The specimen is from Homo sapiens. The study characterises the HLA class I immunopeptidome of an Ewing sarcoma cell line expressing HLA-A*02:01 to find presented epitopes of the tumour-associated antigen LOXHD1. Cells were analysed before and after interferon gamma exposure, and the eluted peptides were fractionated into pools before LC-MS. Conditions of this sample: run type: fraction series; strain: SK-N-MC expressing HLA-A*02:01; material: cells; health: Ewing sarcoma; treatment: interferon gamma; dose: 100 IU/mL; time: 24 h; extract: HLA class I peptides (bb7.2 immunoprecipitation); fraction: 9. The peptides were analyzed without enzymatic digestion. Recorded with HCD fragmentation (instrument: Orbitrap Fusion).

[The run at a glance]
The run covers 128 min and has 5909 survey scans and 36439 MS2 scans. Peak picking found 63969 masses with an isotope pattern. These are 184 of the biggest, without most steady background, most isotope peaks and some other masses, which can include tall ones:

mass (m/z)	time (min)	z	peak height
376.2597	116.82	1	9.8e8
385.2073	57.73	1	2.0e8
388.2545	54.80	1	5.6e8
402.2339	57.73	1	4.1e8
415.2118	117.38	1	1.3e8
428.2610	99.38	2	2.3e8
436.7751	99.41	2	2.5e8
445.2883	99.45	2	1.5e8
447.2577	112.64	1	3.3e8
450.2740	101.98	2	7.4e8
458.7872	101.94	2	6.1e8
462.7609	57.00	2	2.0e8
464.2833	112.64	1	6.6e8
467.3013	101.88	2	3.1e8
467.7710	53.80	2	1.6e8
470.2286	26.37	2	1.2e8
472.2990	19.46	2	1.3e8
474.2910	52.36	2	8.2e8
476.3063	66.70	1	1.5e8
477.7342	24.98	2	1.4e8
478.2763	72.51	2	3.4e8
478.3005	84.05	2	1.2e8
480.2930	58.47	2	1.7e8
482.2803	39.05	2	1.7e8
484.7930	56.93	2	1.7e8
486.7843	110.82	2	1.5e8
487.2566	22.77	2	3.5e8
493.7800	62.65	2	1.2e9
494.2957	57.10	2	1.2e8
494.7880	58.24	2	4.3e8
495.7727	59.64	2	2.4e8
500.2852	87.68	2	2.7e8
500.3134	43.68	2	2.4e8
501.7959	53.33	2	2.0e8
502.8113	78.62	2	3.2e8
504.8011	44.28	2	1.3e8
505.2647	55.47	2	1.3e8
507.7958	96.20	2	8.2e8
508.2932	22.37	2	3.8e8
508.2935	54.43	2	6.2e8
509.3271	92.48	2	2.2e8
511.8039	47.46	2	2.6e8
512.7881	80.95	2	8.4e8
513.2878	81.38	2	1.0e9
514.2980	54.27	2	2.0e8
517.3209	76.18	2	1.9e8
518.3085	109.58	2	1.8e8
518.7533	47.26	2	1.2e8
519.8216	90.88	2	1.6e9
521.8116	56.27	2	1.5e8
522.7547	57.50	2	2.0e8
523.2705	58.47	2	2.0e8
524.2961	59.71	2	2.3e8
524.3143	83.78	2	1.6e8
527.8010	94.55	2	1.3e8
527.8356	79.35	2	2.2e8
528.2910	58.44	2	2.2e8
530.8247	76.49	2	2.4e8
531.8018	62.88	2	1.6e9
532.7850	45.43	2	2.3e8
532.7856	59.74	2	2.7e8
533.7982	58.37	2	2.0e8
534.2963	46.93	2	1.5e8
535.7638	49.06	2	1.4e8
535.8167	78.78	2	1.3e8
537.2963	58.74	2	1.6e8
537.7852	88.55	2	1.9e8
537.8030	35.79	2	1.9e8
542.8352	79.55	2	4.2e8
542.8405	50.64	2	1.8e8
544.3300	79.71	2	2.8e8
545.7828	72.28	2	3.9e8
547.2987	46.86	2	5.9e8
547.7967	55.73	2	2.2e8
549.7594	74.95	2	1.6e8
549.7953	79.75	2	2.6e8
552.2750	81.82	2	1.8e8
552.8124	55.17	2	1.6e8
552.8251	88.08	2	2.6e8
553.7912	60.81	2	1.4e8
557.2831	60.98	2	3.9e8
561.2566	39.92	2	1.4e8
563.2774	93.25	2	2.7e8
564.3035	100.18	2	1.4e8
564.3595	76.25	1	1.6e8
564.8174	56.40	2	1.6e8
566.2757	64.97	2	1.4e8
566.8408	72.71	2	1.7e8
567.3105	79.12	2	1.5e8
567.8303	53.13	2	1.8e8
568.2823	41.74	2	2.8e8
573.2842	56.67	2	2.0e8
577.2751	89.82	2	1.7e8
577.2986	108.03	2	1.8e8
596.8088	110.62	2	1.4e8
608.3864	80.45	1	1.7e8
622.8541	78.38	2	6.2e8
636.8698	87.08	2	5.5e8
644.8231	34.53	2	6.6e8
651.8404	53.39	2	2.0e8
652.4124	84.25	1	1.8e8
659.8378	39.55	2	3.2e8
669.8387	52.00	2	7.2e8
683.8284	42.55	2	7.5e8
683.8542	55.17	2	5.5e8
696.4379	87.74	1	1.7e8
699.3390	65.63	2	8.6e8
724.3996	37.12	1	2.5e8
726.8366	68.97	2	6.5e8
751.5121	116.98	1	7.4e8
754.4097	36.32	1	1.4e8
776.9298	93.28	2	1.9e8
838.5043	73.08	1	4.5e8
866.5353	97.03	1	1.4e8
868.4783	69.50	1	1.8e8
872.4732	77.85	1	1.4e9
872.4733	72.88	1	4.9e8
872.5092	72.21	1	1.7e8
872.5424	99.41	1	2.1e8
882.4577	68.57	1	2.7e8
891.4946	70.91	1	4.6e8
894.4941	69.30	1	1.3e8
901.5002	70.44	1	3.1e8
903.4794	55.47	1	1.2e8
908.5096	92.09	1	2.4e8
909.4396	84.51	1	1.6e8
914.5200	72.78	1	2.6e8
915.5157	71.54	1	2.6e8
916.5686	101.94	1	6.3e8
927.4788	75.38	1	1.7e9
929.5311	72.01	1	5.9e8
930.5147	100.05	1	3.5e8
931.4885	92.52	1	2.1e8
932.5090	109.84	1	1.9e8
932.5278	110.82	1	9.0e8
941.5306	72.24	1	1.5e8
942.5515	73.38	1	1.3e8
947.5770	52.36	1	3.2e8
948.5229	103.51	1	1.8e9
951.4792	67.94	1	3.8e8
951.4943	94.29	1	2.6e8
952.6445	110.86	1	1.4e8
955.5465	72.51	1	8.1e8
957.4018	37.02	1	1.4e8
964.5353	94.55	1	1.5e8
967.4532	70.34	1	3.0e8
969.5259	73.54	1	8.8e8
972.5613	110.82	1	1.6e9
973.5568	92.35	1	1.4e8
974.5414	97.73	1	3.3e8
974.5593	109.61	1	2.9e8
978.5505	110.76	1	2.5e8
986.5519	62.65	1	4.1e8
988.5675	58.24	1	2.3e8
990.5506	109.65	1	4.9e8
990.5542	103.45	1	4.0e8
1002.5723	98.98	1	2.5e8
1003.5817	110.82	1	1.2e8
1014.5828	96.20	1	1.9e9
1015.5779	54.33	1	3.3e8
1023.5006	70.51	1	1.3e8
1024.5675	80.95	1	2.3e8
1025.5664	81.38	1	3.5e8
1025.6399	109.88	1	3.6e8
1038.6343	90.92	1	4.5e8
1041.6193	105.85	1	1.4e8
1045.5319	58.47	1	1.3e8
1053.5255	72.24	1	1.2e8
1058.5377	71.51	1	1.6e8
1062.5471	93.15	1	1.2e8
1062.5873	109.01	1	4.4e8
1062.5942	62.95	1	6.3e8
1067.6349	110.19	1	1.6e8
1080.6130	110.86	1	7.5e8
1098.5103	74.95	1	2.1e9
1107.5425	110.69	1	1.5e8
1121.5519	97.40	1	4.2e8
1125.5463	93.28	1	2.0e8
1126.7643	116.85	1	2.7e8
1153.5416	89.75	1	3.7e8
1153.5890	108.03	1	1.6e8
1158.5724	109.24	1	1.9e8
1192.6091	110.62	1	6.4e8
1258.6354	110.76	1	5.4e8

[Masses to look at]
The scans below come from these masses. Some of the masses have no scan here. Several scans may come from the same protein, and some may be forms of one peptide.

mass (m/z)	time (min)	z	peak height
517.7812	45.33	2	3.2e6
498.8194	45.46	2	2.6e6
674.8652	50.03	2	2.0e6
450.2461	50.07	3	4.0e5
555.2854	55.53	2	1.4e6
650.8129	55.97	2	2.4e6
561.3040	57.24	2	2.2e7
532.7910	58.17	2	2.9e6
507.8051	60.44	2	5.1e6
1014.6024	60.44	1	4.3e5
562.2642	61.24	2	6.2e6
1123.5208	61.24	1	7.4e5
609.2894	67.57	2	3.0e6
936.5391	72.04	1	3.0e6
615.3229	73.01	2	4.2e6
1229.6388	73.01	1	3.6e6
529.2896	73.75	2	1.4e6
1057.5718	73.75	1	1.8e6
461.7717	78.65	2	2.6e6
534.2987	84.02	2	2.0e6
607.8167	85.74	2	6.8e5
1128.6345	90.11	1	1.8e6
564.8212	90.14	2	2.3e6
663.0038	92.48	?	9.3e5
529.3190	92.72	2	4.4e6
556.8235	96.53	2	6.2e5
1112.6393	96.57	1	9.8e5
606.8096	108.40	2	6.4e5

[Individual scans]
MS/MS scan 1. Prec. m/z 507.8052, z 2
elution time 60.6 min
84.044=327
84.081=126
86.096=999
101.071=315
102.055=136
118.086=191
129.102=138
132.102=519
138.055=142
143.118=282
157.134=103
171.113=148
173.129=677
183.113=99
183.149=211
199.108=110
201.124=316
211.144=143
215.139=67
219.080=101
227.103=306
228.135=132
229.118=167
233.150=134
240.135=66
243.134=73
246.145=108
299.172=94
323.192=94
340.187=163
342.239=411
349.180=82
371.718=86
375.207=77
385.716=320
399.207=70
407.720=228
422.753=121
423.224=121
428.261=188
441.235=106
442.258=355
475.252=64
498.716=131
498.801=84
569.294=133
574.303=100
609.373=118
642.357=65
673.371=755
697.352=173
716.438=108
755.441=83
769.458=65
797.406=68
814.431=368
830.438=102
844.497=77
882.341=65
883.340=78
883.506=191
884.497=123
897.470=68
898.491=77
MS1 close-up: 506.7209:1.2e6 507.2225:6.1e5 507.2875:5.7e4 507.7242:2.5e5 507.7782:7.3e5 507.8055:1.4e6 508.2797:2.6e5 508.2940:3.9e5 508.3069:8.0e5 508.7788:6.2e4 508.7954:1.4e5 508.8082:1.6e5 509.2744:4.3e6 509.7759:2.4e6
Fragment annotation:
m/z 132.102: y1+ +L
m/z 342.239: y3+ +PL
m/z 716.438: y6+ +KM[Oxidation]V
m/z 844.497: y7+ +Q
m/z 422.753: y7++
m/z 171.113: b2+ +GL
m/z 299.172: b3+ +Q
m/z 574.303: b5+ +KM[Oxidation]
m/z 673.371: b6+ +V
m/z 385.716: b7++ +P
m/z 883.506: b8+ +L
m/z 442.258: b8++
m/z 609.373: b6-CH4SO+
m/z 143.118: a2+
m/z 498.801: prec-H2O++
m/z 375.207: int. KM[Oxidation]V
m/z 84.044: imm. Q-NH3
m/z 84.081: imm. K-NH3
m/z 86.096: imm. L/I
m/z 101.071: imm. Q
Suggested sequence: GLQKM[Oxidation]VPLL - 99%
Protein: Junction plakoglobin (JUP, P14923)

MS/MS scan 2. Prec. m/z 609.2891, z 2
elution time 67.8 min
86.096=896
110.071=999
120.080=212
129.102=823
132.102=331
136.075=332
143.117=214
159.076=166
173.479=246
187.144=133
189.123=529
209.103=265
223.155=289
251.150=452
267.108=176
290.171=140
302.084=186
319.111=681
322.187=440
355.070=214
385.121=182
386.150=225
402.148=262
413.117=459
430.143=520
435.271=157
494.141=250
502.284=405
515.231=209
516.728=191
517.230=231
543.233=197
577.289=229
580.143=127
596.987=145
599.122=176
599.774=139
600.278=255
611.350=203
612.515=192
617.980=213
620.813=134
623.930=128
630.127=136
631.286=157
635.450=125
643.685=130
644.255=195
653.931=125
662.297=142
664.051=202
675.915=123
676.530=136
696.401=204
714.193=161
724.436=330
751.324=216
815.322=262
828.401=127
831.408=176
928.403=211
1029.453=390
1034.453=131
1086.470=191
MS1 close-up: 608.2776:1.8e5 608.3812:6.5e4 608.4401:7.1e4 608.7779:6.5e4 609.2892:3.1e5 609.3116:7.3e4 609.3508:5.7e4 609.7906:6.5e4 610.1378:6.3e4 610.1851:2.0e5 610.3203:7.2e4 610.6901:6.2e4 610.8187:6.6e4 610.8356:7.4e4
Fragment annotation: nothing assigned
Suggested sequence: not identified

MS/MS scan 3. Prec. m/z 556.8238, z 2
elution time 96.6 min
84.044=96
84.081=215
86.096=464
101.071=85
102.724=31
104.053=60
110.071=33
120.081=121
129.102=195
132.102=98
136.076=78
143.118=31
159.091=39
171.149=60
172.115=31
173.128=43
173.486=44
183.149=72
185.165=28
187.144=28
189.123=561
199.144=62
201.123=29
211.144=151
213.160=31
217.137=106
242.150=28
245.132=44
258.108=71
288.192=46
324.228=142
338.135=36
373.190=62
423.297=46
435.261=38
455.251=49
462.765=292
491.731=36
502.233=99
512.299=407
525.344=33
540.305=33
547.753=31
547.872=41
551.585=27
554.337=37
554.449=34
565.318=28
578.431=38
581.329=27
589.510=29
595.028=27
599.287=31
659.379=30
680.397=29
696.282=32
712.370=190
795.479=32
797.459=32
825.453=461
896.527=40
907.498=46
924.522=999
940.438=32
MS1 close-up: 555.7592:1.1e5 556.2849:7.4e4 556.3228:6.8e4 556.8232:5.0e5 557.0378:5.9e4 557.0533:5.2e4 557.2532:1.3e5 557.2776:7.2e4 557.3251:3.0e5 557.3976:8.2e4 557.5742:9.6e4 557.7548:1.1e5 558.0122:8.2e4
Fragment annotation:
m/z 189.123: y2+ +VA
m/z 288.192: y3+ +V
m/z 245.132: b2+ +ML
m/z 373.190: b3+ +Q
m/z 502.233: b4+ +E
m/z 599.287: b5+ +P
m/z 712.370: b6+ +L
m/z 825.453: b7+ +L
m/z 924.522: b8+ +V
m/z 907.498: b8-NH3+
m/z 217.137: a2+
m/z 797.459: a7+
m/z 896.527: a8+
m/z 171.149: int. VV-CO
m/z 183.149: int. PL-CO
m/z 185.165: int. LV-CO
m/z 199.144: int. VV
m/z 211.144: int. PL
m/z 213.160: int. LV
m/z 242.150: int. LQ
m/z 258.108: int. QE
m/z 324.228: int. PLL
m/z 423.297: int. PLLV
m/z 84.044: imm. E-H2O
m/z 86.096: imm. L/I
m/z 101.071: imm. Q
m/z 104.053: imm. M
Suggested sequence: MLQEPLLVVA - 99%
Protein: Dolichyl-diphosphooligosaccharide--protein glycosyltransferase subunit 1 (RPN1, P04843)

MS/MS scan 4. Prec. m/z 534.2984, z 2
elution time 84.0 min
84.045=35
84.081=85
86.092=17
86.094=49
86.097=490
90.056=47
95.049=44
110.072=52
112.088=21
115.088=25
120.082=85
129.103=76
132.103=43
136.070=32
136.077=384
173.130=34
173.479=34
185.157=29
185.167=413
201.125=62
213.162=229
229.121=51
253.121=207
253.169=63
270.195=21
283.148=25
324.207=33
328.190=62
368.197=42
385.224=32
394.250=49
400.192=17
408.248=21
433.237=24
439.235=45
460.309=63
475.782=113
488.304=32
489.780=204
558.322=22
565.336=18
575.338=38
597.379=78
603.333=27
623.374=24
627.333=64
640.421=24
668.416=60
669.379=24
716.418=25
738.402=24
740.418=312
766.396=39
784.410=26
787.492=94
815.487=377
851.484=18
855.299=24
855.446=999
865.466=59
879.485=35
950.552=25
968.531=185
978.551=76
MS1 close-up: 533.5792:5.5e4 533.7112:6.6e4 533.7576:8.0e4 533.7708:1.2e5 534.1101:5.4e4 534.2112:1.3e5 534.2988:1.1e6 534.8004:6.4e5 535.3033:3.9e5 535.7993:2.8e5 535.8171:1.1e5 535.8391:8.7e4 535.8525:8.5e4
Fragment annotation:
m/z 90.056: y1+ +A
m/z 253.121: y2+ +Y
m/z 400.192: y3+ +F
m/z 627.333: y5+ +RA
m/z 740.418: y6+ +L
m/z 855.446: y7+ +D
m/z 968.531: y8+ +L
m/z 213.162: b2+ +VL
m/z 328.190: b3+ +D
m/z 597.379: b5+ +LR
m/z 668.416: b6+ +A
m/z 815.487: b7+ +F
m/z 408.248: b7++
m/z 978.551: b8+ +Y
m/z 489.780: b8++
m/z 185.167: a2+
m/z 640.421: a6+
m/z 787.492: a7+
m/z 950.552: a8+
m/z 201.125: int. LD-CO
m/z 229.121: int. LD
m/z 270.195: int. LR
m/z 385.224: int. DLR
m/z 488.304: int. LRAF
m/z 86.097: imm. L/I
m/z 112.088: imm. R-NH3
m/z 120.082: imm. F
m/z 136.077: imm. Y
Suggested sequence: VLDLRAFYA - 99%
Protein: Proteasome activator complex subunit 2 (PSME2, Q9UL46)

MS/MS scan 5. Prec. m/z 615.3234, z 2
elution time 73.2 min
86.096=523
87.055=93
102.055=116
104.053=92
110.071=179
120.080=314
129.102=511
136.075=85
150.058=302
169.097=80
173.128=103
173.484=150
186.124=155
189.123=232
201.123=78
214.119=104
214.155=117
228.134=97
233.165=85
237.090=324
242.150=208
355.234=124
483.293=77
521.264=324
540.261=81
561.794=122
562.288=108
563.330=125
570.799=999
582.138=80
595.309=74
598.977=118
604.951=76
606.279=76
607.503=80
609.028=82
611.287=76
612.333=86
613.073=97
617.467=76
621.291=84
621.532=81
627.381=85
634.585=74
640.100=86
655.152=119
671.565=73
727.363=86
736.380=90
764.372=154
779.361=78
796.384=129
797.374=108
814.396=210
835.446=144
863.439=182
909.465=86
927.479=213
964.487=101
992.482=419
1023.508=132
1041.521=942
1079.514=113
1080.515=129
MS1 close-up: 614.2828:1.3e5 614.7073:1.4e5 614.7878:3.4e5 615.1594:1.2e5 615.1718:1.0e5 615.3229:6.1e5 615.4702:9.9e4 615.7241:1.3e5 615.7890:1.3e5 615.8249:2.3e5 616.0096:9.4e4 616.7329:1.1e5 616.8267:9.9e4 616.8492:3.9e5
Fragment annotation:
m/z 189.123: y2+ +VA
m/z 242.150: b2+ +QL
m/z 355.234: b3+ +L
m/z 483.293: b4+ +Q
m/z 612.333: b5+ +E
m/z 727.363: b6+ +D
m/z 814.396: b7+ +S
m/z 927.479: b8+ +L
m/z 1041.521: b9+ +N
m/z 595.309: b5-NH3+
m/z 796.384: b7-H2O+
m/z 797.374: b7-NH3+
m/z 909.465: b8-H2O+
m/z 1023.508: b9-H2O+
m/z 214.155: a2+
m/z 86.096: imm. L/I
m/z 87.055: imm. N
m/z 102.055: imm. E
Suggested sequence: QLLQEDSLNVA - 99%
Protein: Proteasome activator complex subunit 2 (PSME2, Q9UL46)

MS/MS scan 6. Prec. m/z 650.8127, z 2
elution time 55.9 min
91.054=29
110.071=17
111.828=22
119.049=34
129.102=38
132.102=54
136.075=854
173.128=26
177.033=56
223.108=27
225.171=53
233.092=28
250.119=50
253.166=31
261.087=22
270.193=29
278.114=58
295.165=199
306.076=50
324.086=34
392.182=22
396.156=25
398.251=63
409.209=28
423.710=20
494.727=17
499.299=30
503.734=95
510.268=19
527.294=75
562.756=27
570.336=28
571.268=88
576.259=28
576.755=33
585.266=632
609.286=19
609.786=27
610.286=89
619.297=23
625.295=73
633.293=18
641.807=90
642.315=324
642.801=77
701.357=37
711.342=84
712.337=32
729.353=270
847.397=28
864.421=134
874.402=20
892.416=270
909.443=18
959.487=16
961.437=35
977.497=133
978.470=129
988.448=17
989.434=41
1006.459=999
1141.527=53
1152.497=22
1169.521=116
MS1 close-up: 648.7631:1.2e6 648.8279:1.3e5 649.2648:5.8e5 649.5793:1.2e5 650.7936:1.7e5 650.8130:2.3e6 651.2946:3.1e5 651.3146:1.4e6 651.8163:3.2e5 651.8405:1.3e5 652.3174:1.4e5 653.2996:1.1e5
Fragment annotation:
m/z 132.102: y1+ +L
m/z 295.165: y2+ +Y
m/z 409.209: y3+ +N
m/z 270.193: b2+ +RL
m/z 398.251: b3+ +Q
m/z 527.294: b4+ +E
m/z 642.315: b5+ +D
m/z 729.353: b6+ +S
m/z 892.416: b7+ +Y
m/z 1006.459: b8+ +N
m/z 503.734: b8++
m/z 1169.521: b9+ +Y
m/z 585.266: b9++
m/z 392.182: y3-NH3+
m/z 253.166: b2-NH3+
m/z 510.268: b4-NH3+
m/z 625.295: b5-NH3+
m/z 711.342: b6-H2O+
m/z 874.402: b7-H2O+
m/z 988.448: b8-H2O+
m/z 989.434: b8-NH3+
m/z 494.727: b8-H2O++
m/z 1152.497: b9-NH3+
m/z 576.259: b9-H2O++
m/z 576.755: b9-NH3++
m/z 499.299: a4+
m/z 701.357: a6+
m/z 864.421: a7+
m/z 978.470: a8+
m/z 1141.527: a9+
m/z 641.807: prec-H2O++
m/z 250.119: int. YN-CO
m/z 278.114: int. YN
m/z 136.075: imm. Y
Suggested sequence: RLQEDSYNYL - 99%
Protein: TAF5-like RNA polymerase II p300/CBP-associated factor-associated factor 65 kDa subunit 5L (TAF5L, O75529)

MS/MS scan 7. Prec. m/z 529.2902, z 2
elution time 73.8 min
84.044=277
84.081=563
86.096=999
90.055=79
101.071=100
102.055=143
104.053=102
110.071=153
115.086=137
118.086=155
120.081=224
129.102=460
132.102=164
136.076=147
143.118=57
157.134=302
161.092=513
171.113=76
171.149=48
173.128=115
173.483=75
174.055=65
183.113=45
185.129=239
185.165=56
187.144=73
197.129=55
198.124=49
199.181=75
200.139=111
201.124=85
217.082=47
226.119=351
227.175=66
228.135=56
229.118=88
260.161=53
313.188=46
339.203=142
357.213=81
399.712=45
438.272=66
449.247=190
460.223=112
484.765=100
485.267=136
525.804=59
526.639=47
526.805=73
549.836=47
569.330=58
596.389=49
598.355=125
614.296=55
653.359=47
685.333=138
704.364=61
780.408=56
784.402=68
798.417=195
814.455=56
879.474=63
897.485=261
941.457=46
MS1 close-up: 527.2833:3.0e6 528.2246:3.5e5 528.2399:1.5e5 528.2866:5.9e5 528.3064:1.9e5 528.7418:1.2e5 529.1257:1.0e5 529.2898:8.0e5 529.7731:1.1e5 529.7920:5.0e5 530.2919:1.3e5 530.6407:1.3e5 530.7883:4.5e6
Fragment annotation:
m/z 90.055: y1+ +A
m/z 161.092: y2+ +A
m/z 260.161: y3+ +V
m/z 598.355: y6+ +PQL
m/z 185.129: b2+ +AL
m/z 460.223: b5+ +MGS
m/z 685.333: b7+ +PQ
m/z 798.417: b8+ +L
m/z 897.485: b9+ +V
m/z 780.408: b8-H2O+
m/z 879.474: b9-H2O+
m/z 157.134: a2+
m/z 339.203: int. PQL
m/z 438.272: int. PQLV
m/z 84.044: imm. Q-NH3
m/z 86.096: imm. L/I
m/z 101.071: imm. Q
m/z 104.053: imm. M
Suggested sequence: ALMGSPQLVAA - 99%
Protein: Junction plakoglobin (JUP, P14923)

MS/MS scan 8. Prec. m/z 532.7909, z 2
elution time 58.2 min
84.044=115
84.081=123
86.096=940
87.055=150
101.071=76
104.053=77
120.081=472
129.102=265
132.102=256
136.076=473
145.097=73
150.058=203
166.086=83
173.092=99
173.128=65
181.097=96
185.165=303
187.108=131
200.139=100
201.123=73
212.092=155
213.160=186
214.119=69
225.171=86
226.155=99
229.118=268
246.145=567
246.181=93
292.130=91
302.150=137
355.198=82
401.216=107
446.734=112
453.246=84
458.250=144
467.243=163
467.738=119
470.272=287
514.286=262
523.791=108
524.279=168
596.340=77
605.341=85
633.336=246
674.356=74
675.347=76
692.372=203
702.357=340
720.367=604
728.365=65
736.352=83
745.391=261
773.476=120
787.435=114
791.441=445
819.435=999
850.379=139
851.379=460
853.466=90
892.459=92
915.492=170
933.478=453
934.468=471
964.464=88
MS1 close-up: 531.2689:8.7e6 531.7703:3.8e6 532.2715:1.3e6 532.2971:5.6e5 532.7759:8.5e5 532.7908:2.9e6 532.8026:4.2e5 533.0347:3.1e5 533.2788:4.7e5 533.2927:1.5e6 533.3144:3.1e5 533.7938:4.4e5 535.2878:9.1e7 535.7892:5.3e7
Fragment annotation:
m/z 132.102: y1+ +I
m/z 246.145: y2+ +N
m/z 470.272: b4+
m/z 633.336: b5+ +Y
m/z 720.367: b6+ +S
m/z 819.435: b7+ +V
m/z 933.478: b8+ +N
m/z 467.243: b8++
m/z 229.118: y2-NH3+
m/z 453.246: b4-NH3+
m/z 702.357: b6-H2O+
m/z 401.216: b7-H2O++
m/z 605.341: a5+
m/z 692.372: a6+
m/z 791.441: a7+
m/z 524.279: prec-NH3++
m/z 187.108: int. SV
m/z 214.119: int. VN
m/z 84.044: imm. E-H2O
m/z 86.096: imm. L/I
m/z 87.055: imm. N
m/z 136.076: imm. Y
Suggested sequence: RLAEYSVNI - 99%
Protein: Protein SERAC1 (SERAC1, Q96JX3)

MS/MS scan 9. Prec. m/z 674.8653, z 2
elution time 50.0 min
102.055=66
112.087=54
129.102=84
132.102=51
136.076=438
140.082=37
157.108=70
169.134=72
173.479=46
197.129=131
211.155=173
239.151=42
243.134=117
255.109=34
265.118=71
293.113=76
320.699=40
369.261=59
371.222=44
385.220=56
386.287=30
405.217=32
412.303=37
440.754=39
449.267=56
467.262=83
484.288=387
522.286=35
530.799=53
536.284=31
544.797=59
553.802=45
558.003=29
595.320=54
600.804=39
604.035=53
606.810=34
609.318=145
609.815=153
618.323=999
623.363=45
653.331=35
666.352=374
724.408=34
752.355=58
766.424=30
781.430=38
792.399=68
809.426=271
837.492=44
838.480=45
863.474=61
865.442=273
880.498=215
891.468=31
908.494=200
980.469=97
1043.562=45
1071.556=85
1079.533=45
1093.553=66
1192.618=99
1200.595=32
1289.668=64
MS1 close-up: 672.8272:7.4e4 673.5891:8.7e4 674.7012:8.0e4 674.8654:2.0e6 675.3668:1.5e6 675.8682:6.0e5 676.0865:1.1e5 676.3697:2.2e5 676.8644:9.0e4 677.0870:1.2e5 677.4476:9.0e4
Fragment annotation:
m/z 132.102: y1+ +I
m/z 865.442: y7+
m/z 980.469: y8+ +D
m/z 1093.553: y9+ +I
m/z 1192.618: y10+ +V
m/z 369.261: b3+ +RVI
m/z 484.288: b4+ +D
m/z 320.699: b5++ +R
m/z 385.220: b6++ +E
m/z 544.797: b9++ +GVY
m/z 609.318: b10++ +E
m/z 243.134: y2-H2O+
m/z 239.151: b2-NH3+
m/z 467.262: b4-NH3+
m/z 623.363: b5-NH3+
m/z 809.426: b7-NH3+
m/z 405.217: b7-NH3++
m/z 908.494: b8-NH3+
m/z 1071.556: b9-NH3+
m/z 536.284: b9-NH3++
m/z 1200.595: b10-NH3+
m/z 600.804: b10-NH3++
m/z 666.352: prec-NH3++
m/z 265.118: int. YE-CO
m/z 293.113: int. YE
m/z 102.055: imm. E
m/z 112.087: imm. R-NH3
m/z 136.076: imm. Y
m/z 609.815: b10++ M+1
Suggested sequence: RVIDREGVYEI - 99%
Protein: Alpha-ketoglutarate-dependent dioxygenase alkB homolog 3 (ALKBH3, Q96Q83)

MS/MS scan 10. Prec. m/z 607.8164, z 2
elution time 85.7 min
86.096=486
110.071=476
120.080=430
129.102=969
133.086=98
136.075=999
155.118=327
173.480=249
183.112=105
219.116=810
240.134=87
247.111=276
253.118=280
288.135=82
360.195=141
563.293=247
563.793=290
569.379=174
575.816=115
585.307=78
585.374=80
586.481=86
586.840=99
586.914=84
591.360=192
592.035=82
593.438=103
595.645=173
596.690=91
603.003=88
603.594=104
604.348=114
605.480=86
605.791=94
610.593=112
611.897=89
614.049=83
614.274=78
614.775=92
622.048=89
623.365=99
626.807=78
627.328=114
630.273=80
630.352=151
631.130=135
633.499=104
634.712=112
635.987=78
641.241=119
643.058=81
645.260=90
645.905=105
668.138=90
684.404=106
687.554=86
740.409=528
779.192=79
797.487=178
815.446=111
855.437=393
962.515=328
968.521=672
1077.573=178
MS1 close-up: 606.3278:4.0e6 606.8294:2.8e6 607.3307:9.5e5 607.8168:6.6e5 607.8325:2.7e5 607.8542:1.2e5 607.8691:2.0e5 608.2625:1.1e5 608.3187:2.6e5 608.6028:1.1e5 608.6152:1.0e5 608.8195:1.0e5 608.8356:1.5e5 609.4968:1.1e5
Relative to scan 4, this peptide measures about 147.04 Da heavier. Recurring here: scan 4's y2+, y5+, y6+, y7+ and y8+. Shifted by that mass, divided by the ion's charge: scan 4's b2+ to 360.195 (b3+ here), b6+ to 815.446 (b7+ here), b7+ to 962.515 (b8+ here), b8++ to 563.293 (b9++ here).
Fragment annotation:
m/z 253.118: y2+ +YA
m/z 627.328: y5+ +RAF
m/z 740.409: y6+ +L
m/z 855.437: y7+ +D
m/z 968.521: y8+ +L
m/z 247.111: b2+ +M[Oxidation]V
m/z 360.195: b3+ +L
m/z 815.446: b7+
m/z 962.515: b8+ +F
m/z 563.293: b9++ +Y
m/z 183.112: b2-CH4SO+
m/z 219.116: a2+
m/z 575.816: prec-CH4SO++
m/z 86.096: imm. L/I
m/z 120.080: imm. F
m/z 136.075: imm. Y
m/z 563.793: b9++ M+1
Suggested sequence: M[Oxidation]VLDLRAFYA - 99%
Protein: Proteasome activator complex subunit 2 (PSME2, Q9UL46)

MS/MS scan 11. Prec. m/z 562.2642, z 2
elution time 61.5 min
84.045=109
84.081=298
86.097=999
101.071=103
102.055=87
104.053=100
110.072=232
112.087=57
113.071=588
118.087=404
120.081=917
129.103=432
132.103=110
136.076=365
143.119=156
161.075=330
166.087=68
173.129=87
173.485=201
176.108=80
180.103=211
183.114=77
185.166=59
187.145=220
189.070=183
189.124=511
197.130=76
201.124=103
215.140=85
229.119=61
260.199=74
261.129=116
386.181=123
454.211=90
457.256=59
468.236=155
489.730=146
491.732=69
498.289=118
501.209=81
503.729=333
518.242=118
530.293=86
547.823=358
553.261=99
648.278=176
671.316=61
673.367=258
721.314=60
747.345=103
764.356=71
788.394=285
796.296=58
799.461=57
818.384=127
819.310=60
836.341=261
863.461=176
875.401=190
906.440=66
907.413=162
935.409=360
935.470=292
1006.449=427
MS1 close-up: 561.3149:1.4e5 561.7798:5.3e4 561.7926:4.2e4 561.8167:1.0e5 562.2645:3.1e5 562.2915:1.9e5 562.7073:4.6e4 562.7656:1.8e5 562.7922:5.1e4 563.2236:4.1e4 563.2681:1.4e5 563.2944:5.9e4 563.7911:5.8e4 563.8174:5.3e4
Fragment annotation:
m/z 118.087: y1+ +V
m/z 189.124: y2+ +A
m/z 673.367: y6+
m/z 788.394: y7+ +D
m/z 935.470: y8+ +F
m/z 468.236: y8++
m/z 189.070: b2+ +GM
m/z 721.314: b6+
m/z 836.341: b7+ +D
m/z 935.409: b8+ +V
m/z 1006.449: b9+ +A
m/z 503.729: b9++
m/z 819.310: b7-NH3+
m/z 161.075: a2+
m/z 907.413: a8+
m/z 553.261: prec-H2O++
m/z 386.181: int. DNR
m/z 501.209: int. DNRD
m/z 104.053: imm. M
m/z 112.087: imm. R-NH3
m/z 120.081: imm. F
Suggested sequence: GMFDNRDVAV - 99%
Protein: Serine/threonine-protein kinase/endoribonuclease IRE1 (ERN1, O75460)

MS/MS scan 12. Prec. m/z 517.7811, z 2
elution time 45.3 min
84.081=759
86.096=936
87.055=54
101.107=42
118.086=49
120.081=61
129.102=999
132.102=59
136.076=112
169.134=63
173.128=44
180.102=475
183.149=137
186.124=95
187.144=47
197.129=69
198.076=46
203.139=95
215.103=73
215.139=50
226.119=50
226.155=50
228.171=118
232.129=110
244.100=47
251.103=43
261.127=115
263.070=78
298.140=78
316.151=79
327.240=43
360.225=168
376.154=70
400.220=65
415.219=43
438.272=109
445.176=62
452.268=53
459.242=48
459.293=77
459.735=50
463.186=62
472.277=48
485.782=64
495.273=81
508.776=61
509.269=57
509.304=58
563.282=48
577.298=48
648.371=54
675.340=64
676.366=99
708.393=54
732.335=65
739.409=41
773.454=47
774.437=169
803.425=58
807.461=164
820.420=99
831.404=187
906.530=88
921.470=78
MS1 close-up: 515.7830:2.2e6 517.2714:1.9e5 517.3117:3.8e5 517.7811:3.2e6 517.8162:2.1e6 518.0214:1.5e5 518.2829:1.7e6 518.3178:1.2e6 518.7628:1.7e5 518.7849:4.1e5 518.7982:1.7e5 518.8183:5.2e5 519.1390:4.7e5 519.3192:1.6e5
Fragment annotation:
m/z 118.086: y1+ +V
m/z 232.129: y2+ +N
m/z 360.225: y3+ +K
m/z 459.293: y4+ +V
m/z 774.437: y7+ +DSI
m/z 921.470: y8+ +M[Oxidation]
m/z 261.127: b2+ +LM[Oxidation]
m/z 376.154: b3+ +D
m/z 463.186: b4+ +S
m/z 675.340: b6+ +IV
m/z 459.242: b8++ +KN
m/z 215.103: y2-NH3+
m/z 197.129: b2-CH4SO+
m/z 445.176: b4-H2O+
m/z 485.782: prec-CH4SO++
m/z 508.776: prec-H2O++
m/z 509.269: prec-NH3++
m/z 298.140: int. DSI-H2O
m/z 316.151: int. DSI
m/z 415.219: int. DSIV
m/z 84.081: imm. K-NH3
m/z 86.096: imm. L/I
m/z 87.055: imm. N
m/z 101.107: imm. K
Suggested sequence: LM[Oxidation]DSIVKNV - 99%
Protein: Pre-mRNA cleavage complex 2 protein Pcf11 (PCF11, O94913)
Probably co-isolated: KVVGKDYLL/2 at m/z 517.82, with y1+ 132.102, b2+ 228.171, b3+ 327.240, y6+ 708.393, y7+ 807.461, y8+ 906.530

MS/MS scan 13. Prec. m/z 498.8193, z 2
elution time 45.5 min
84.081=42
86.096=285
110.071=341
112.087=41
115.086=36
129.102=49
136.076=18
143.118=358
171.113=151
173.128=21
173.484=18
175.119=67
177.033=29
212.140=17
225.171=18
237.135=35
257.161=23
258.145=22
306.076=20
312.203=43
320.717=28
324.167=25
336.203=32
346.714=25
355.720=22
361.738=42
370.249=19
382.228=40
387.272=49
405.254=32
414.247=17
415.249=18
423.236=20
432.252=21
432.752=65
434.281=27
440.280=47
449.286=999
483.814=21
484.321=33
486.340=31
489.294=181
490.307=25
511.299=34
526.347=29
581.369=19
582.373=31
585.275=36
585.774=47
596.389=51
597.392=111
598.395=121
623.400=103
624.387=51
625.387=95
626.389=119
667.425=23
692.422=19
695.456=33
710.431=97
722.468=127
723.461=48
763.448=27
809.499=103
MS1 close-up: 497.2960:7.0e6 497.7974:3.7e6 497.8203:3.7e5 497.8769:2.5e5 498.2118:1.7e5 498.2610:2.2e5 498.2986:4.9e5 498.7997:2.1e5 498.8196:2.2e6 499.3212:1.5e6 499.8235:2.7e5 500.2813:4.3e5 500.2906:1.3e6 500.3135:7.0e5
Fragment annotation:
m/z 387.272: y3+ +IRV
m/z 486.340: y4+ +V
m/z 370.249: y6++ +PR
m/z 171.113: b2+ +GL
m/z 258.145: b3+ +S
m/z 511.299: b5+ +PR
m/z 440.280: b8++ +VIR
m/z 257.161: y2-NH3+
m/z 722.468: y6-NH3+
m/z 361.738: y6-NH3++
m/z 809.499: y7-NH3+
m/z 405.254: y7-NH3++
m/z 143.118: a2+
m/z 490.307: prec-NH3++
m/z 86.096: imm. L/I
m/z 112.087: imm. R-NH3
Suggested sequence: GLSPRVIRV - 99%
Protein: Insulin gene enhancer protein ISL-1 (ISL1, P61371) (or a close relative)

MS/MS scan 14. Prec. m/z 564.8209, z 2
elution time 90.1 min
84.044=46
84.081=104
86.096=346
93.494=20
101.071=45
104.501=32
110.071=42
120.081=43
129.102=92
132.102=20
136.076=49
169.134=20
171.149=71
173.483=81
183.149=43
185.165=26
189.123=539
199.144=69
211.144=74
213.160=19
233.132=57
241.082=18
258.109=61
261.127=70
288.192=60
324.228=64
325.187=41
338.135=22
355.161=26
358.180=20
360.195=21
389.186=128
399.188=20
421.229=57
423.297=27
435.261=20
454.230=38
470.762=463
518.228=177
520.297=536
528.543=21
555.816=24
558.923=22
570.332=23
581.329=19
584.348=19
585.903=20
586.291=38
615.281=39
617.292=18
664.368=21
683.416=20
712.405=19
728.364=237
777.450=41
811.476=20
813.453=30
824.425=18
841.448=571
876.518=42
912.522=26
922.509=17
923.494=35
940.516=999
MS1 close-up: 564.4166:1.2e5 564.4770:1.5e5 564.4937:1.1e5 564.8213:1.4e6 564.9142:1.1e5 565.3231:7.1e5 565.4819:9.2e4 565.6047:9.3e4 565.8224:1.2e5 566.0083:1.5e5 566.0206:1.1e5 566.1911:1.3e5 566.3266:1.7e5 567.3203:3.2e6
Against scan 3, the neutral mass is about 15.99 Da heavier. Recurring here: scan 3's y2+ and y3+. Moved by the same mass: that scan's b2+ to 261.127, b3+ to 389.186, b4+ to 518.228, b5+ to 615.281, b6+ to 728.364.
Fragment annotation:
m/z 189.123: y2+ +VA
m/z 288.192: y3+ +V
m/z 261.127: b2+ +M[Oxidation]L
m/z 389.186: b3+ +Q
m/z 518.228: b4+ +E
m/z 615.281: b5+ +P
m/z 728.364: b6+ +L
m/z 841.448: b7+ +L
m/z 940.516: b8+ +V
m/z 325.187: b3-CH4SO+
m/z 454.230: b4-CH4SO+
m/z 664.368: b6-CH4SO+
m/z 777.450: b7-CH4SO+
m/z 824.425: b7-NH3+
m/z 876.518: b8-CH4SO+
m/z 922.509: b8-H2O+
m/z 923.494: b8-NH3+
m/z 233.132: a2+
m/z 813.453: a7+
m/z 912.522: a8+
m/z 555.816: prec-H2O++
m/z 171.149: int. VV-CO
m/z 183.149: int. PL-CO
m/z 185.165: int. LV-CO
m/z 199.144: int. VV
m/z 211.144: int. PL
m/z 213.160: int. LV
m/z 258.109: int. QE
m/z 324.228: int. PLL
m/z 355.161: int. QEP
m/z 423.297: int. PLLV
m/z 84.044: imm. E-H2O
m/z 86.096: imm. L/I
m/z 101.071: imm. Q
Suggested sequence: M[Oxidation]LQEPLLVVA - 99%
Protein: Dolichyl-diphosphooligosaccharide--protein glycosyltransferase subunit 1 (RPN1, P04843)

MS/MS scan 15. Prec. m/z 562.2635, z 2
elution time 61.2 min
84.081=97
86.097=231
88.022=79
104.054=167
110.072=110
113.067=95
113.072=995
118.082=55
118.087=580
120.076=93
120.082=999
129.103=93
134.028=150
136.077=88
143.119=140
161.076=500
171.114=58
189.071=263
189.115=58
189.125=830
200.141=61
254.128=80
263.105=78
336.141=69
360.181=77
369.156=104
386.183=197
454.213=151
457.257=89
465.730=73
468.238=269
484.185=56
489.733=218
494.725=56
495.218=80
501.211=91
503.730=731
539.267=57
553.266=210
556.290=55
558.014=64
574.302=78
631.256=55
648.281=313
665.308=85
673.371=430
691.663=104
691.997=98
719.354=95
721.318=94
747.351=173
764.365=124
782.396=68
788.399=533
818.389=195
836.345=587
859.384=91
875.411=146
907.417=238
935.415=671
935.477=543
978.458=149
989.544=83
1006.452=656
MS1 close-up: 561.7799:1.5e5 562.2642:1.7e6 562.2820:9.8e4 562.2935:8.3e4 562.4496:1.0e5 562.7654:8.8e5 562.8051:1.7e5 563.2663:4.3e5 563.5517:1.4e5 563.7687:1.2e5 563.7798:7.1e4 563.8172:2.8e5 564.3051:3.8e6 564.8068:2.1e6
Same precursor as scan 11 and at about the same time. The peaks in common include scan 11's b9+, b9++, y1+, y2+, y6+, y7+, y8+ and y8++.
Fragment annotation:
m/z 118.087: y1+ +V
m/z 189.125: y2+ +A
m/z 673.371: y6+
m/z 788.399: y7+ +D
m/z 935.477: y8+ +F
m/z 468.238: y8++
m/z 189.071: b2+ +GM
m/z 336.141: b3+ +F
m/z 721.318: b6+ +DNR
m/z 836.345: b7+ +D
m/z 935.415: b8+ +V
m/z 1006.452: b9+ +A
m/z 503.730: b9++
m/z 171.114: y2-H2O+
m/z 494.725: b9-H2O++
m/z 495.218: b9-NH3++
m/z 161.076: a2+
m/z 907.417: a8+
m/z 978.458: a9+
m/z 553.266: prec-H2O++
m/z 263.105: int. FD
m/z 386.183: int. DNR
m/z 501.211: int. DNRD
m/z 104.054: imm. M
m/z 120.082: imm. F
Suggested sequence: GMFDNRDVAV - 99%
Protein: Serine/threonine-protein kinase/endoribonuclease IRE1 (ERN1, O75460)

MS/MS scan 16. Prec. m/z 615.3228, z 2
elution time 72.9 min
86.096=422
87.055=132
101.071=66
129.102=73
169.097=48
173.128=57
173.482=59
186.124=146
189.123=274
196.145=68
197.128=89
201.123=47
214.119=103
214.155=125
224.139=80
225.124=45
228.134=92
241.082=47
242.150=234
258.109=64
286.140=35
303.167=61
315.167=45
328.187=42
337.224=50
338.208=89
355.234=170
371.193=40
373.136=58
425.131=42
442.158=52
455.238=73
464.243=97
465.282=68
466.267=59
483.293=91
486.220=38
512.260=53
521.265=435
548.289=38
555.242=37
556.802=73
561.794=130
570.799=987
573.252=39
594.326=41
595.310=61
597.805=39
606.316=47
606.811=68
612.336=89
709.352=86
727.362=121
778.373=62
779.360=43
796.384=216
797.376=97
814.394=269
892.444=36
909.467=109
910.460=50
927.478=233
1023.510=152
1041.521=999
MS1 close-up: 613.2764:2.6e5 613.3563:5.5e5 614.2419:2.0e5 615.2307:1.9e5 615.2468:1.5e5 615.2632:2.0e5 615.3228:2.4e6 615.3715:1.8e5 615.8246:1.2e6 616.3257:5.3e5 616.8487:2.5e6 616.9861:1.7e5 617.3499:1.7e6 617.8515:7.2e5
Same precursor as scan 5 and at about the same time. Shared peaks include scan 5's b3+, b4+, b5+, b6+, b7+, b8+, b9+ and y2+.
Fragment annotation:
m/z 189.123: y2+ +VA
m/z 303.167: y3+ +N
m/z 242.150: b2+ +QL
m/z 355.234: b3+ +L
m/z 483.293: b4+ +Q
m/z 612.336: b5+ +E
m/z 727.362: b6+ +D
m/z 814.394: b7+ +S
m/z 927.478: b8+ +L
m/z 1041.521: b9+ +N
m/z 286.140: y3-NH3+
m/z 224.139: b2-H2O+
m/z 225.124: b2-NH3+
m/z 337.224: b3-H2O+
m/z 338.208: b3-NH3+
m/z 465.282: b4-H2O+
m/z 466.267: b4-NH3+
m/z 594.326: b5-H2O+
m/z 595.310: b5-NH3+
m/z 709.352: b6-H2O+
m/z 796.384: b7-H2O+
m/z 909.467: b8-H2O+
m/z 910.460: b8-NH3+
m/z 1023.510: b9-H2O+
m/z 101.071: a1+
m/z 214.155: a2+
m/z 606.316: prec-H2O++
m/z 606.811: prec-NH3++
m/z 173.128: int. SL-CO
m/z 186.124: int. NV-CO
m/z 201.123: int. SL
m/z 214.119: int. NV
m/z 228.134: int. LN
m/z 258.109: int. QE
m/z 315.167: int. SLN
m/z 371.193: int. LQE
m/z 373.136: int. QED
m/z 486.220: int. LQED
m/z 86.096: imm. L/I
m/z 87.055: imm. N
Suggested sequence: QLLQEDSLNVA - 99%
Protein: Proteasome activator complex subunit 2 (PSME2, Q9UL46)

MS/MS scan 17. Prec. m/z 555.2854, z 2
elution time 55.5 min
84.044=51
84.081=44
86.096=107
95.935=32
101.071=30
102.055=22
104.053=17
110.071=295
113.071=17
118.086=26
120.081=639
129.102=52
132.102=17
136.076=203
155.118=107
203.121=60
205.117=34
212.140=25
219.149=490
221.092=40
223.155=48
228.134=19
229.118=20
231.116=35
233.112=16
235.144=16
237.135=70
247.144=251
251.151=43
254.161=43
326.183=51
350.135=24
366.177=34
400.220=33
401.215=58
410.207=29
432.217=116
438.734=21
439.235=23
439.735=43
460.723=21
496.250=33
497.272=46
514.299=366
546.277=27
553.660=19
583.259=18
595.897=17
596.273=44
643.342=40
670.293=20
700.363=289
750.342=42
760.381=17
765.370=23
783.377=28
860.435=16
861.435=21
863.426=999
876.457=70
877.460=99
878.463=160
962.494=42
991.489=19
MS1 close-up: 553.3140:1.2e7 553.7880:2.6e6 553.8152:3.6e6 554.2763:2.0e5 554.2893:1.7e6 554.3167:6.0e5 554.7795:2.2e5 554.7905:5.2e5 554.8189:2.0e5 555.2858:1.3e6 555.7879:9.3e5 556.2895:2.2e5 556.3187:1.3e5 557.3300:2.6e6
Fragment annotation:
m/z 132.102: y1+ +L
m/z 514.299: y4+ +PRE
m/z 643.342: y5+ +E
m/z 700.363: y6+ +G
m/z 863.426: y7+ +Y
m/z 432.217: y7++
m/z 962.494: y8+ +V
m/z 247.144: b2+ +FV
m/z 410.207: b3+ +Y
m/z 596.273: b5+ +GE
m/z 400.220: y3-NH3+
m/z 497.272: y4-NH3+
m/z 219.149: a2+
m/z 546.277: prec-H2O++
m/z 221.092: int. YG
m/z 254.161: int. PR
m/z 350.135: int. YGE
m/z 84.044: imm. E-H2O
m/z 86.096: imm. L/I
m/z 102.055: imm. E
m/z 120.081: imm. F
m/z 136.076: imm. Y
Suggested sequence: FVYGEPREL - 99%
Protein: Melanoma-associated antigen C2 (MAGEC2, Q9UBF1)

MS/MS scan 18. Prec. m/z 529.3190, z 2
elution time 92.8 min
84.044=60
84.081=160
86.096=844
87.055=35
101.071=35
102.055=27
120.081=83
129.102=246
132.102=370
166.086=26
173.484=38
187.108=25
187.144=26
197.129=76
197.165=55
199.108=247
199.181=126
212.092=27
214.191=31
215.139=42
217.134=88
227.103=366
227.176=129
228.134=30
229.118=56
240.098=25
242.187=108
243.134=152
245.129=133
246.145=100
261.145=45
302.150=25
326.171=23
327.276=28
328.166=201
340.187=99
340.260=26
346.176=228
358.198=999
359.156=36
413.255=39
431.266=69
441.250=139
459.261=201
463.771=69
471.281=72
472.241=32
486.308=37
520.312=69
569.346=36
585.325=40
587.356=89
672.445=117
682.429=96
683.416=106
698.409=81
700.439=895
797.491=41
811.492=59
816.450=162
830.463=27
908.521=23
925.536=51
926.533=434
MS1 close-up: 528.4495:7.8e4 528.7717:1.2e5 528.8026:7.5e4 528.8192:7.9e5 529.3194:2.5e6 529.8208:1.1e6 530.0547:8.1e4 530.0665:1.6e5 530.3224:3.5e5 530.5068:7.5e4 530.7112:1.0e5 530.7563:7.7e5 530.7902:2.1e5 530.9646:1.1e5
Fragment annotation:
m/z 132.102: y1+ +L
m/z 261.145: y2+ +E
m/z 358.198: y3+ +P
m/z 471.281: y4+ +I
m/z 816.450: y7+ +PFT
m/z 242.187: b2+ +KL
m/z 486.308: b4+ +PF
m/z 587.356: b5+ +T
m/z 700.439: b6+ +I
m/z 797.491: b7+ +P
m/z 926.533: b8+ +E
m/z 463.771: b8++
m/z 243.134: y2-H2O+
m/z 340.187: y3-H2O+
m/z 569.346: b5-H2O+
m/z 682.429: b6-H2O+
m/z 683.416: b6-NH3+
m/z 908.521: b8-H2O+
m/z 214.191: a2+
m/z 672.445: a6+
m/z 520.312: prec-H2O++
m/z 187.144: int. TI-CO
m/z 197.129: int. TI-H2O
m/z 199.108: int. PE-CO
m/z 215.139: int. TI
m/z 217.134: int. PF-CO
m/z 227.103: int. PE
m/z 245.129: int. PF
m/z 328.166: int. PFT-H2O
m/z 346.176: int. PFT
m/z 459.261: int. LPFT
m/z 84.044: imm. E-H2O
m/z 84.081: imm. K-NH3
m/z 86.096: imm. L/I
m/z 102.055: imm. E
m/z 120.081: imm. F
Suggested sequence: KLPFTIPEL - 99%
Protein: Serine/threonine-protein kinase/endoribonuclease IRE1 (ERN1, O75460) (or a close relative)
Probably co-isolated: ILLTEQINL/2 at m/z 528.82, with b2+ 227.176, y2+ 246.145, b3+ 340.260, b6+ 698.409, b7+ 811.492, y7+ 830.463, b8+ 925.536

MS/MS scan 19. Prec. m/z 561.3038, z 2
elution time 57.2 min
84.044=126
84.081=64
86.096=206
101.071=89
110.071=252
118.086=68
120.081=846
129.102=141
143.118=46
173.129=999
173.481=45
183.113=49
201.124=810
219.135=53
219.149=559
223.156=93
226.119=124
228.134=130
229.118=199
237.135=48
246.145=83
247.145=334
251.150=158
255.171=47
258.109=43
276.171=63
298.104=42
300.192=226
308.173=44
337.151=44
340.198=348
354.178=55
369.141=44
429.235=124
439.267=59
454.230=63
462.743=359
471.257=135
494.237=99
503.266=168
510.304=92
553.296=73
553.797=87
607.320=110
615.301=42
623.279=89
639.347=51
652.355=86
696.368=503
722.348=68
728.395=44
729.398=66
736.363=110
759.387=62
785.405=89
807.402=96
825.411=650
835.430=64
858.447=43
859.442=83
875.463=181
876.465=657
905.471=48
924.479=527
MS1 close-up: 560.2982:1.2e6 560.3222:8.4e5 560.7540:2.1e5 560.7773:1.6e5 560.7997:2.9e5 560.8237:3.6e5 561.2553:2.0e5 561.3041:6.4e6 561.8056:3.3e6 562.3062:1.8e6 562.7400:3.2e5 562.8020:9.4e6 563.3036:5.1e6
Fragment annotation:
m/z 118.086: y1+ +V
m/z 246.145: y2+ +Q
m/z 471.257: y4+ +PQ
m/z 728.395: y6+ +KE
m/z 875.463: y7+ +F
m/z 247.145: b2+ +FV
m/z 876.465: b7+
m/z 228.134: y2-H2O+
m/z 229.118: y2-NH3+
m/z 454.230: y4-NH3+
m/z 858.447: b7-H2O+
m/z 859.442: b7-NH3+
m/z 219.149: a2+
m/z 354.178: int. PQQ
m/z 84.044: imm. E-H2O
m/z 84.081: imm. K-NH3
m/z 101.071: imm. Q
m/z 120.081: imm. F
Suggested sequence: FVFKEPQQV - 99%
Protein: Alpha-ketoglutarate-dependent dioxygenase alkB homolog 3 (ALKBH3, Q96Q83)

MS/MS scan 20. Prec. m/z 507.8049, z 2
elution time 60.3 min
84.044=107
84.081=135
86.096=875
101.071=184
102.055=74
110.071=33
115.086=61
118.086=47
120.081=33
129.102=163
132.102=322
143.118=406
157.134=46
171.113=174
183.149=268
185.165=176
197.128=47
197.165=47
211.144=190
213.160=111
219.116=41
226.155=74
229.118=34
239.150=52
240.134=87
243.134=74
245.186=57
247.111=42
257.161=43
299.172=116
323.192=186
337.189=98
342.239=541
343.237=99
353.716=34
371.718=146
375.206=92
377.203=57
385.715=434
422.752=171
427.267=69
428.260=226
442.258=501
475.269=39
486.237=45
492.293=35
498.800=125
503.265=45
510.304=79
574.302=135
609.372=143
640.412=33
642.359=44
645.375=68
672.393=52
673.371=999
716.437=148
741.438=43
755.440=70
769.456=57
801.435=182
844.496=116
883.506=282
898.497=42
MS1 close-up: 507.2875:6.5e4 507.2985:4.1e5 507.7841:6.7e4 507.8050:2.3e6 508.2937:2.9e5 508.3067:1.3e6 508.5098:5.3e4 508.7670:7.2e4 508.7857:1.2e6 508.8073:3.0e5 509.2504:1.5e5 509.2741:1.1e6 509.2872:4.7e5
Same precursor as scan 1 and at about the same time. The peaks in common include scan 1's b7++, b8+, b8++, y1+, y3+, y6+, y7+ and y7++.
Fragment annotation:
m/z 132.102: y1+ +L
m/z 245.186: y2+ +L
m/z 342.239: y3+ +P
m/z 716.437: y6+ +KM[Oxidation]V
m/z 844.496: y7+ +Q
m/z 422.752: y7++
m/z 171.113: b2+ +GL
m/z 299.172: b3+ +Q
m/z 427.267: b4+ +K
m/z 574.302: b5+ +M[Oxidation]
m/z 673.371: b6+ +V
m/z 337.189: b6++
m/z 385.715: b7++ +P
m/z 883.506: b8+ +L
m/z 442.258: b8++
m/z 510.304: b5-CH4SO+
m/z 609.372: b6-CH4SO+
m/z 377.203: b7-NH3++
m/z 143.118: a2+
m/z 645.375: a6+
m/z 498.800: prec-H2O++
m/z 183.149: int. PL-CO
m/z 197.128: int. VP
m/z 211.144: int. PL
m/z 219.116: int. M[Oxidation]V-CO
m/z 247.111: int. M[Oxidation]V
m/z 257.161: int. QK
m/z 375.206: int. KM[Oxidation]V
m/z 503.265: int. QKM[Oxidation]V
m/z 84.044: imm. Q-NH3
m/z 84.081: imm. K-NH3
m/z 86.096: imm. L/I
m/z 101.071: imm. Q
Suggested sequence: GLQKM[Oxidation]VPLL - 99%
Protein: Junction plakoglobin (JUP, P14923)

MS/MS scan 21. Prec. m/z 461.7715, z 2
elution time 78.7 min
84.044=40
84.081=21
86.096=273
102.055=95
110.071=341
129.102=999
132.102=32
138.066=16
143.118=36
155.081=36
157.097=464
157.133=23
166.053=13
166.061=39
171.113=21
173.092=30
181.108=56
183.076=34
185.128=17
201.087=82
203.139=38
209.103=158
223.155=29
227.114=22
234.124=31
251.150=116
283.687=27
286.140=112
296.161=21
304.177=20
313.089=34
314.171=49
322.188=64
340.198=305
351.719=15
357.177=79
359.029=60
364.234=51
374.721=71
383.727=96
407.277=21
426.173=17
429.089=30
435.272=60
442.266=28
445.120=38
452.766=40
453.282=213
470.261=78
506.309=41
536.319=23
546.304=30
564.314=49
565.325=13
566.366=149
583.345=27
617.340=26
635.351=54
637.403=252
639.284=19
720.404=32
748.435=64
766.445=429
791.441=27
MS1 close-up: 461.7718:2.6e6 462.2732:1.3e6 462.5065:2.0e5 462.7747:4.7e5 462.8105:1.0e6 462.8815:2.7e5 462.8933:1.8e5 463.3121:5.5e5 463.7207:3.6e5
Fragment annotation:
m/z 132.102: y1+ +I
m/z 203.139: y2+ +A
m/z 340.198: y3+ +H
m/z 453.282: y4+ +I
m/z 566.366: y5+ +L
m/z 283.687: y5++
m/z 637.403: y6+ +A
m/z 766.445: y7+ +E
m/z 383.727: y7++
m/z 157.097: b2+ +GV
m/z 286.140: b3+ +E
m/z 357.177: b4+ +A
m/z 470.261: b5+ +L
m/z 583.345: b6+ +I
m/z 720.404: b7+ +H
m/z 791.441: b8+ +A
m/z 185.128: y2-H2O+
m/z 322.188: y3-H2O+
m/z 435.272: y4-H2O+
m/z 748.435: y7-H2O+
m/z 374.721: y7-H2O++
m/z 129.102: a2+
m/z 442.266: a5+
m/z 452.766: prec-H2O++
m/z 173.092: int. EA-CO
m/z 181.108: int. HA-CO
m/z 183.076: int. EA-H2O
m/z 201.087: int. EA
m/z 209.103: int. HA
m/z 223.155: int. IH-CO
m/z 251.150: int. IH
m/z 296.161: int. EAL-H2O
m/z 314.171: int. EAL
m/z 364.234: int. LIH
m/z 84.044: imm. E-H2O
m/z 86.096: imm. L/I
m/z 102.055: imm. E
m/z 110.071: imm. H
Suggested sequence: GVEALIHAI - 99%
Protein: Junction plakoglobin (JUP, P14923)

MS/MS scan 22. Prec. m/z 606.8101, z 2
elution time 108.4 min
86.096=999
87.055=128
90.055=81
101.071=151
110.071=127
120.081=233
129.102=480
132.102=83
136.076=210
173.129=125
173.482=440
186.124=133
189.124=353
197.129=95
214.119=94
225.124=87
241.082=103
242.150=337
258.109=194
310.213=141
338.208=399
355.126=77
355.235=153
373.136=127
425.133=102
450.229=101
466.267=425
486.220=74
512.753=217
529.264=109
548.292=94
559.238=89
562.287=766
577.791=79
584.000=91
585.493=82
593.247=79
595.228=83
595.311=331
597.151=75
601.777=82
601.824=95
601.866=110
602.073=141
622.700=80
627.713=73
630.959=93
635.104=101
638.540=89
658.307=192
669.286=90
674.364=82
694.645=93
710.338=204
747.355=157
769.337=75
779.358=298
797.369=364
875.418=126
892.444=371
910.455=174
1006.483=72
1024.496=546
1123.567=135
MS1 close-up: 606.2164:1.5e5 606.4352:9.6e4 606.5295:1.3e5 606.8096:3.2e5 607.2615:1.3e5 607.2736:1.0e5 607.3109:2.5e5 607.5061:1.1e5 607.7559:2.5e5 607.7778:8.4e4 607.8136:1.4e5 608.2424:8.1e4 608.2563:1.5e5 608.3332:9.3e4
Relative to scan 16, the neutral mass is about 17.03 Da lighter. Recurring here: scan 16's y2+. Shifted by that mass: that scan's b2+ to 225.124, b3+ to 338.208, b4+ to 466.267, b5+ to 595.311, b6+ to 710.338.
Fragment annotation:
m/z 90.055: y1+ +A
m/z 189.124: y2+ +V
m/z 747.355: y7+
m/z 875.418: y8+ +Q
m/z 225.124: b2+ +[Gln->pyro-Glu]-QL
m/z 338.208: b3+ +L
m/z 466.267: b4+ +Q
m/z 595.311: b5+ +E
m/z 710.338: b6+ +D
m/z 797.369: b7+ +S
m/z 910.455: b8+ +L
m/z 1024.496: b9+ +N
m/z 1123.567: b10+ +V
m/z 779.358: b7-H2O+
m/z 892.444: b8-H2O+
m/z 1006.483: b9-H2O+
m/z 197.129: a2+
m/z 310.213: a3+
m/z 186.124: int. NV-CO
m/z 214.119: int. NV
m/z 242.150: int. LQ
m/z 258.109: int. QE
m/z 355.126: int. QED-H2O
m/z 355.235: int. LLQ
m/z 373.136: int. QED
m/z 486.220: int. LQED
m/z 86.096: imm. L/I
m/z 87.055: imm. N
m/z 101.071: imm. Q
Suggested sequence: [Gln->pyro-Glu]-QLLQEDSLNVA - 99%
Protein: Proteasome activator complex subunit 2 (PSME2, Q9UL46)

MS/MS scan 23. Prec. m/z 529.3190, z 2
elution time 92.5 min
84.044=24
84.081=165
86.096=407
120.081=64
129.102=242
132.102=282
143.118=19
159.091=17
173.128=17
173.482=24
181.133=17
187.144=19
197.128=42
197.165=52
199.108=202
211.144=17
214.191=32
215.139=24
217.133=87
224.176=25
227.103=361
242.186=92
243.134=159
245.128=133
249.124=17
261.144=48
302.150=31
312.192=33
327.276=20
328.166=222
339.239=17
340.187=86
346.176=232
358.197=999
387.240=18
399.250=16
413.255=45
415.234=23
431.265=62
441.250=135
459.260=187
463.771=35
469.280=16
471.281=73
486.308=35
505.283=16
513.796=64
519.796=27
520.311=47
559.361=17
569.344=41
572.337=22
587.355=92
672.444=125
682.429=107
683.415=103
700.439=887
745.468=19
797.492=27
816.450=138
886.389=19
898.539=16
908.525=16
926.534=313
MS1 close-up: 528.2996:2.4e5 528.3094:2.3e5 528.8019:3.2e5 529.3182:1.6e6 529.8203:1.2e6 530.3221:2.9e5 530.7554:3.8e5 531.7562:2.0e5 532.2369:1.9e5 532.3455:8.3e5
Same precursor as scan 18 and at about the same time. Recurring here: that scan's b7+, b8+, b8++, y1+, y2+, y3+, y4+ and y7+.
Fragment annotation:
m/z 132.102: y1+ +L
m/z 261.144: y2+ +E
m/z 358.197: y3+ +P
m/z 471.281: y4+ +I
m/z 816.450: y7+ +PFT
m/z 242.186: b2+ +KL
m/z 339.239: b3+ +P
m/z 486.308: b4+ +F
m/z 587.355: b5+ +T
m/z 700.439: b6+ +I
m/z 797.492: b7+ +P
m/z 399.250: b7++
m/z 926.534: b8+ +E
m/z 463.771: b8++
m/z 243.134: y2-H2O+
m/z 340.187: y3-H2O+
m/z 224.176: b2-H2O+
m/z 469.280: b4-NH3+
m/z 569.344: b5-H2O+
m/z 682.429: b6-H2O+
m/z 683.415: b6-NH3+
m/z 908.525: b8-H2O+
m/z 214.191: a2+
m/z 559.361: a5+
m/z 672.444: a6+
m/z 898.539: a8+
m/z 520.311: prec-H2O++
m/z 187.144: int. TI-CO
m/z 197.128: int. TI-H2O
m/z 199.108: int. PE-CO
m/z 211.144: int. LP
m/z 215.139: int. TI
m/z 217.133: int. PF-CO
m/z 227.103: int. PE
m/z 245.128: int. PF
m/z 249.124: int. FT
m/z 312.192: int. TIP
m/z 328.166: int. PFT-H2O
m/z 346.176: int. PFT
m/z 459.260: int. LPFT
m/z 84.044: imm. E-H2O
m/z 84.081: imm. K-NH3
m/z 86.096: imm. L/I
m/z 120.081: imm. F
Suggested sequence: KLPFTIPEL - 99%
Protein: Serine/threonine-protein kinase/endoribonuclease IRE1 (ERN1, O75460) (or a close relative)

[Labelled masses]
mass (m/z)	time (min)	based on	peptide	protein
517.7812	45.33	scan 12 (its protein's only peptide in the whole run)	LM[Oxidation]DSIVKNV	PCF11 (rests on one peptide)
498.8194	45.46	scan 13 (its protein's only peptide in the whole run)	GLSPRVIRV	ISL1 (or a close relative) (rests on one peptide)
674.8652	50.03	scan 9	RVIDREGVYEI	ALKBH3
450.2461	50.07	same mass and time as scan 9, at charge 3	RVIDREGVYEI	ALKBH3
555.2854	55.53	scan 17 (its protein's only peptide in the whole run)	FVYGEPREL	MAGEC2 (rests on one peptide)
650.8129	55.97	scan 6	RLQEDSYNYL	TAF5L
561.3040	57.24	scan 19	FVFKEPQQV	ALKBH3
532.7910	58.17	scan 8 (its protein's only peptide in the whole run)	RLAEYSVNI	SERAC1 (rests on one peptide)
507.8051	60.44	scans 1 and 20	GLQKM[Oxidation]VPLL	JUP
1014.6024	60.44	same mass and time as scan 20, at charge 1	GLQKM[Oxidation]VPLL	JUP
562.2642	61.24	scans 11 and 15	GMFDNRDVAV	ERN1
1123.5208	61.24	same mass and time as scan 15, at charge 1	GMFDNRDVAV	ERN1
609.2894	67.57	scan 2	unknown	-
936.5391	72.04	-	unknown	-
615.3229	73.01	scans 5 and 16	QLLQEDSLNVA	PSME2
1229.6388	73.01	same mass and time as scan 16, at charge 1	QLLQEDSLNVA	PSME2
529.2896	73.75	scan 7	ALMGSPQLVAA	JUP
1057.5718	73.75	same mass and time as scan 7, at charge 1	ALMGSPQLVAA	JUP
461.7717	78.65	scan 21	GVEALIHAI	JUP
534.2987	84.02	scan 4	VLDLRAFYA	PSME2
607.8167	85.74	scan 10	M[Oxidation]VLDLRAFYA	PSME2
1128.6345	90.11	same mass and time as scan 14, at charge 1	M[Oxidation]LQEPLLVVA	RPN1
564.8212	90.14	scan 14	M[Oxidation]LQEPLLVVA	RPN1
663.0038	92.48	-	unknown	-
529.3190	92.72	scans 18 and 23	KLPFTIPEL	ERN1 (or a close relative)
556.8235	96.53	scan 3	MLQEPLLVVA	RPN1
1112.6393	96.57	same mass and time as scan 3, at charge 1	MLQEPLLVVA	RPN1
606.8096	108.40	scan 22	[Gln->pyro-Glu]-QLLQEDSLNVA	PSME2

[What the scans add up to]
- Scans 1, 7, 20 and 21: 3 peptides of Junction plakoglobin (JUP, P14923). These scans cover residues 178-188, 269-277 and 434-442 of its 745 residues.
- Scans 4, 5, 10, 16 and 22: 3 peptides of Proteasome activator complex subunit 2 (PSME2, Q9UL46). These scans cover residues 45-55 and 205-214 of its 239 residues.
- Scans 9 and 19: 2 peptides of Alpha-ketoglutarate-dependent dioxygenase alkB homolog 3 (ALKBH3, Q96Q83). These scans cover residues 54-62 and 70-80 of its 286 residues.
- Scans 11, 15, 18 and 23: 2 peptides of Serine/threonine-protein kinase/endoribonuclease IRE1 (ERN1, O75460). These scans cover residues 95-103 and 589-598 of its 977 residues. 1 of the peptides could also come from a close relative.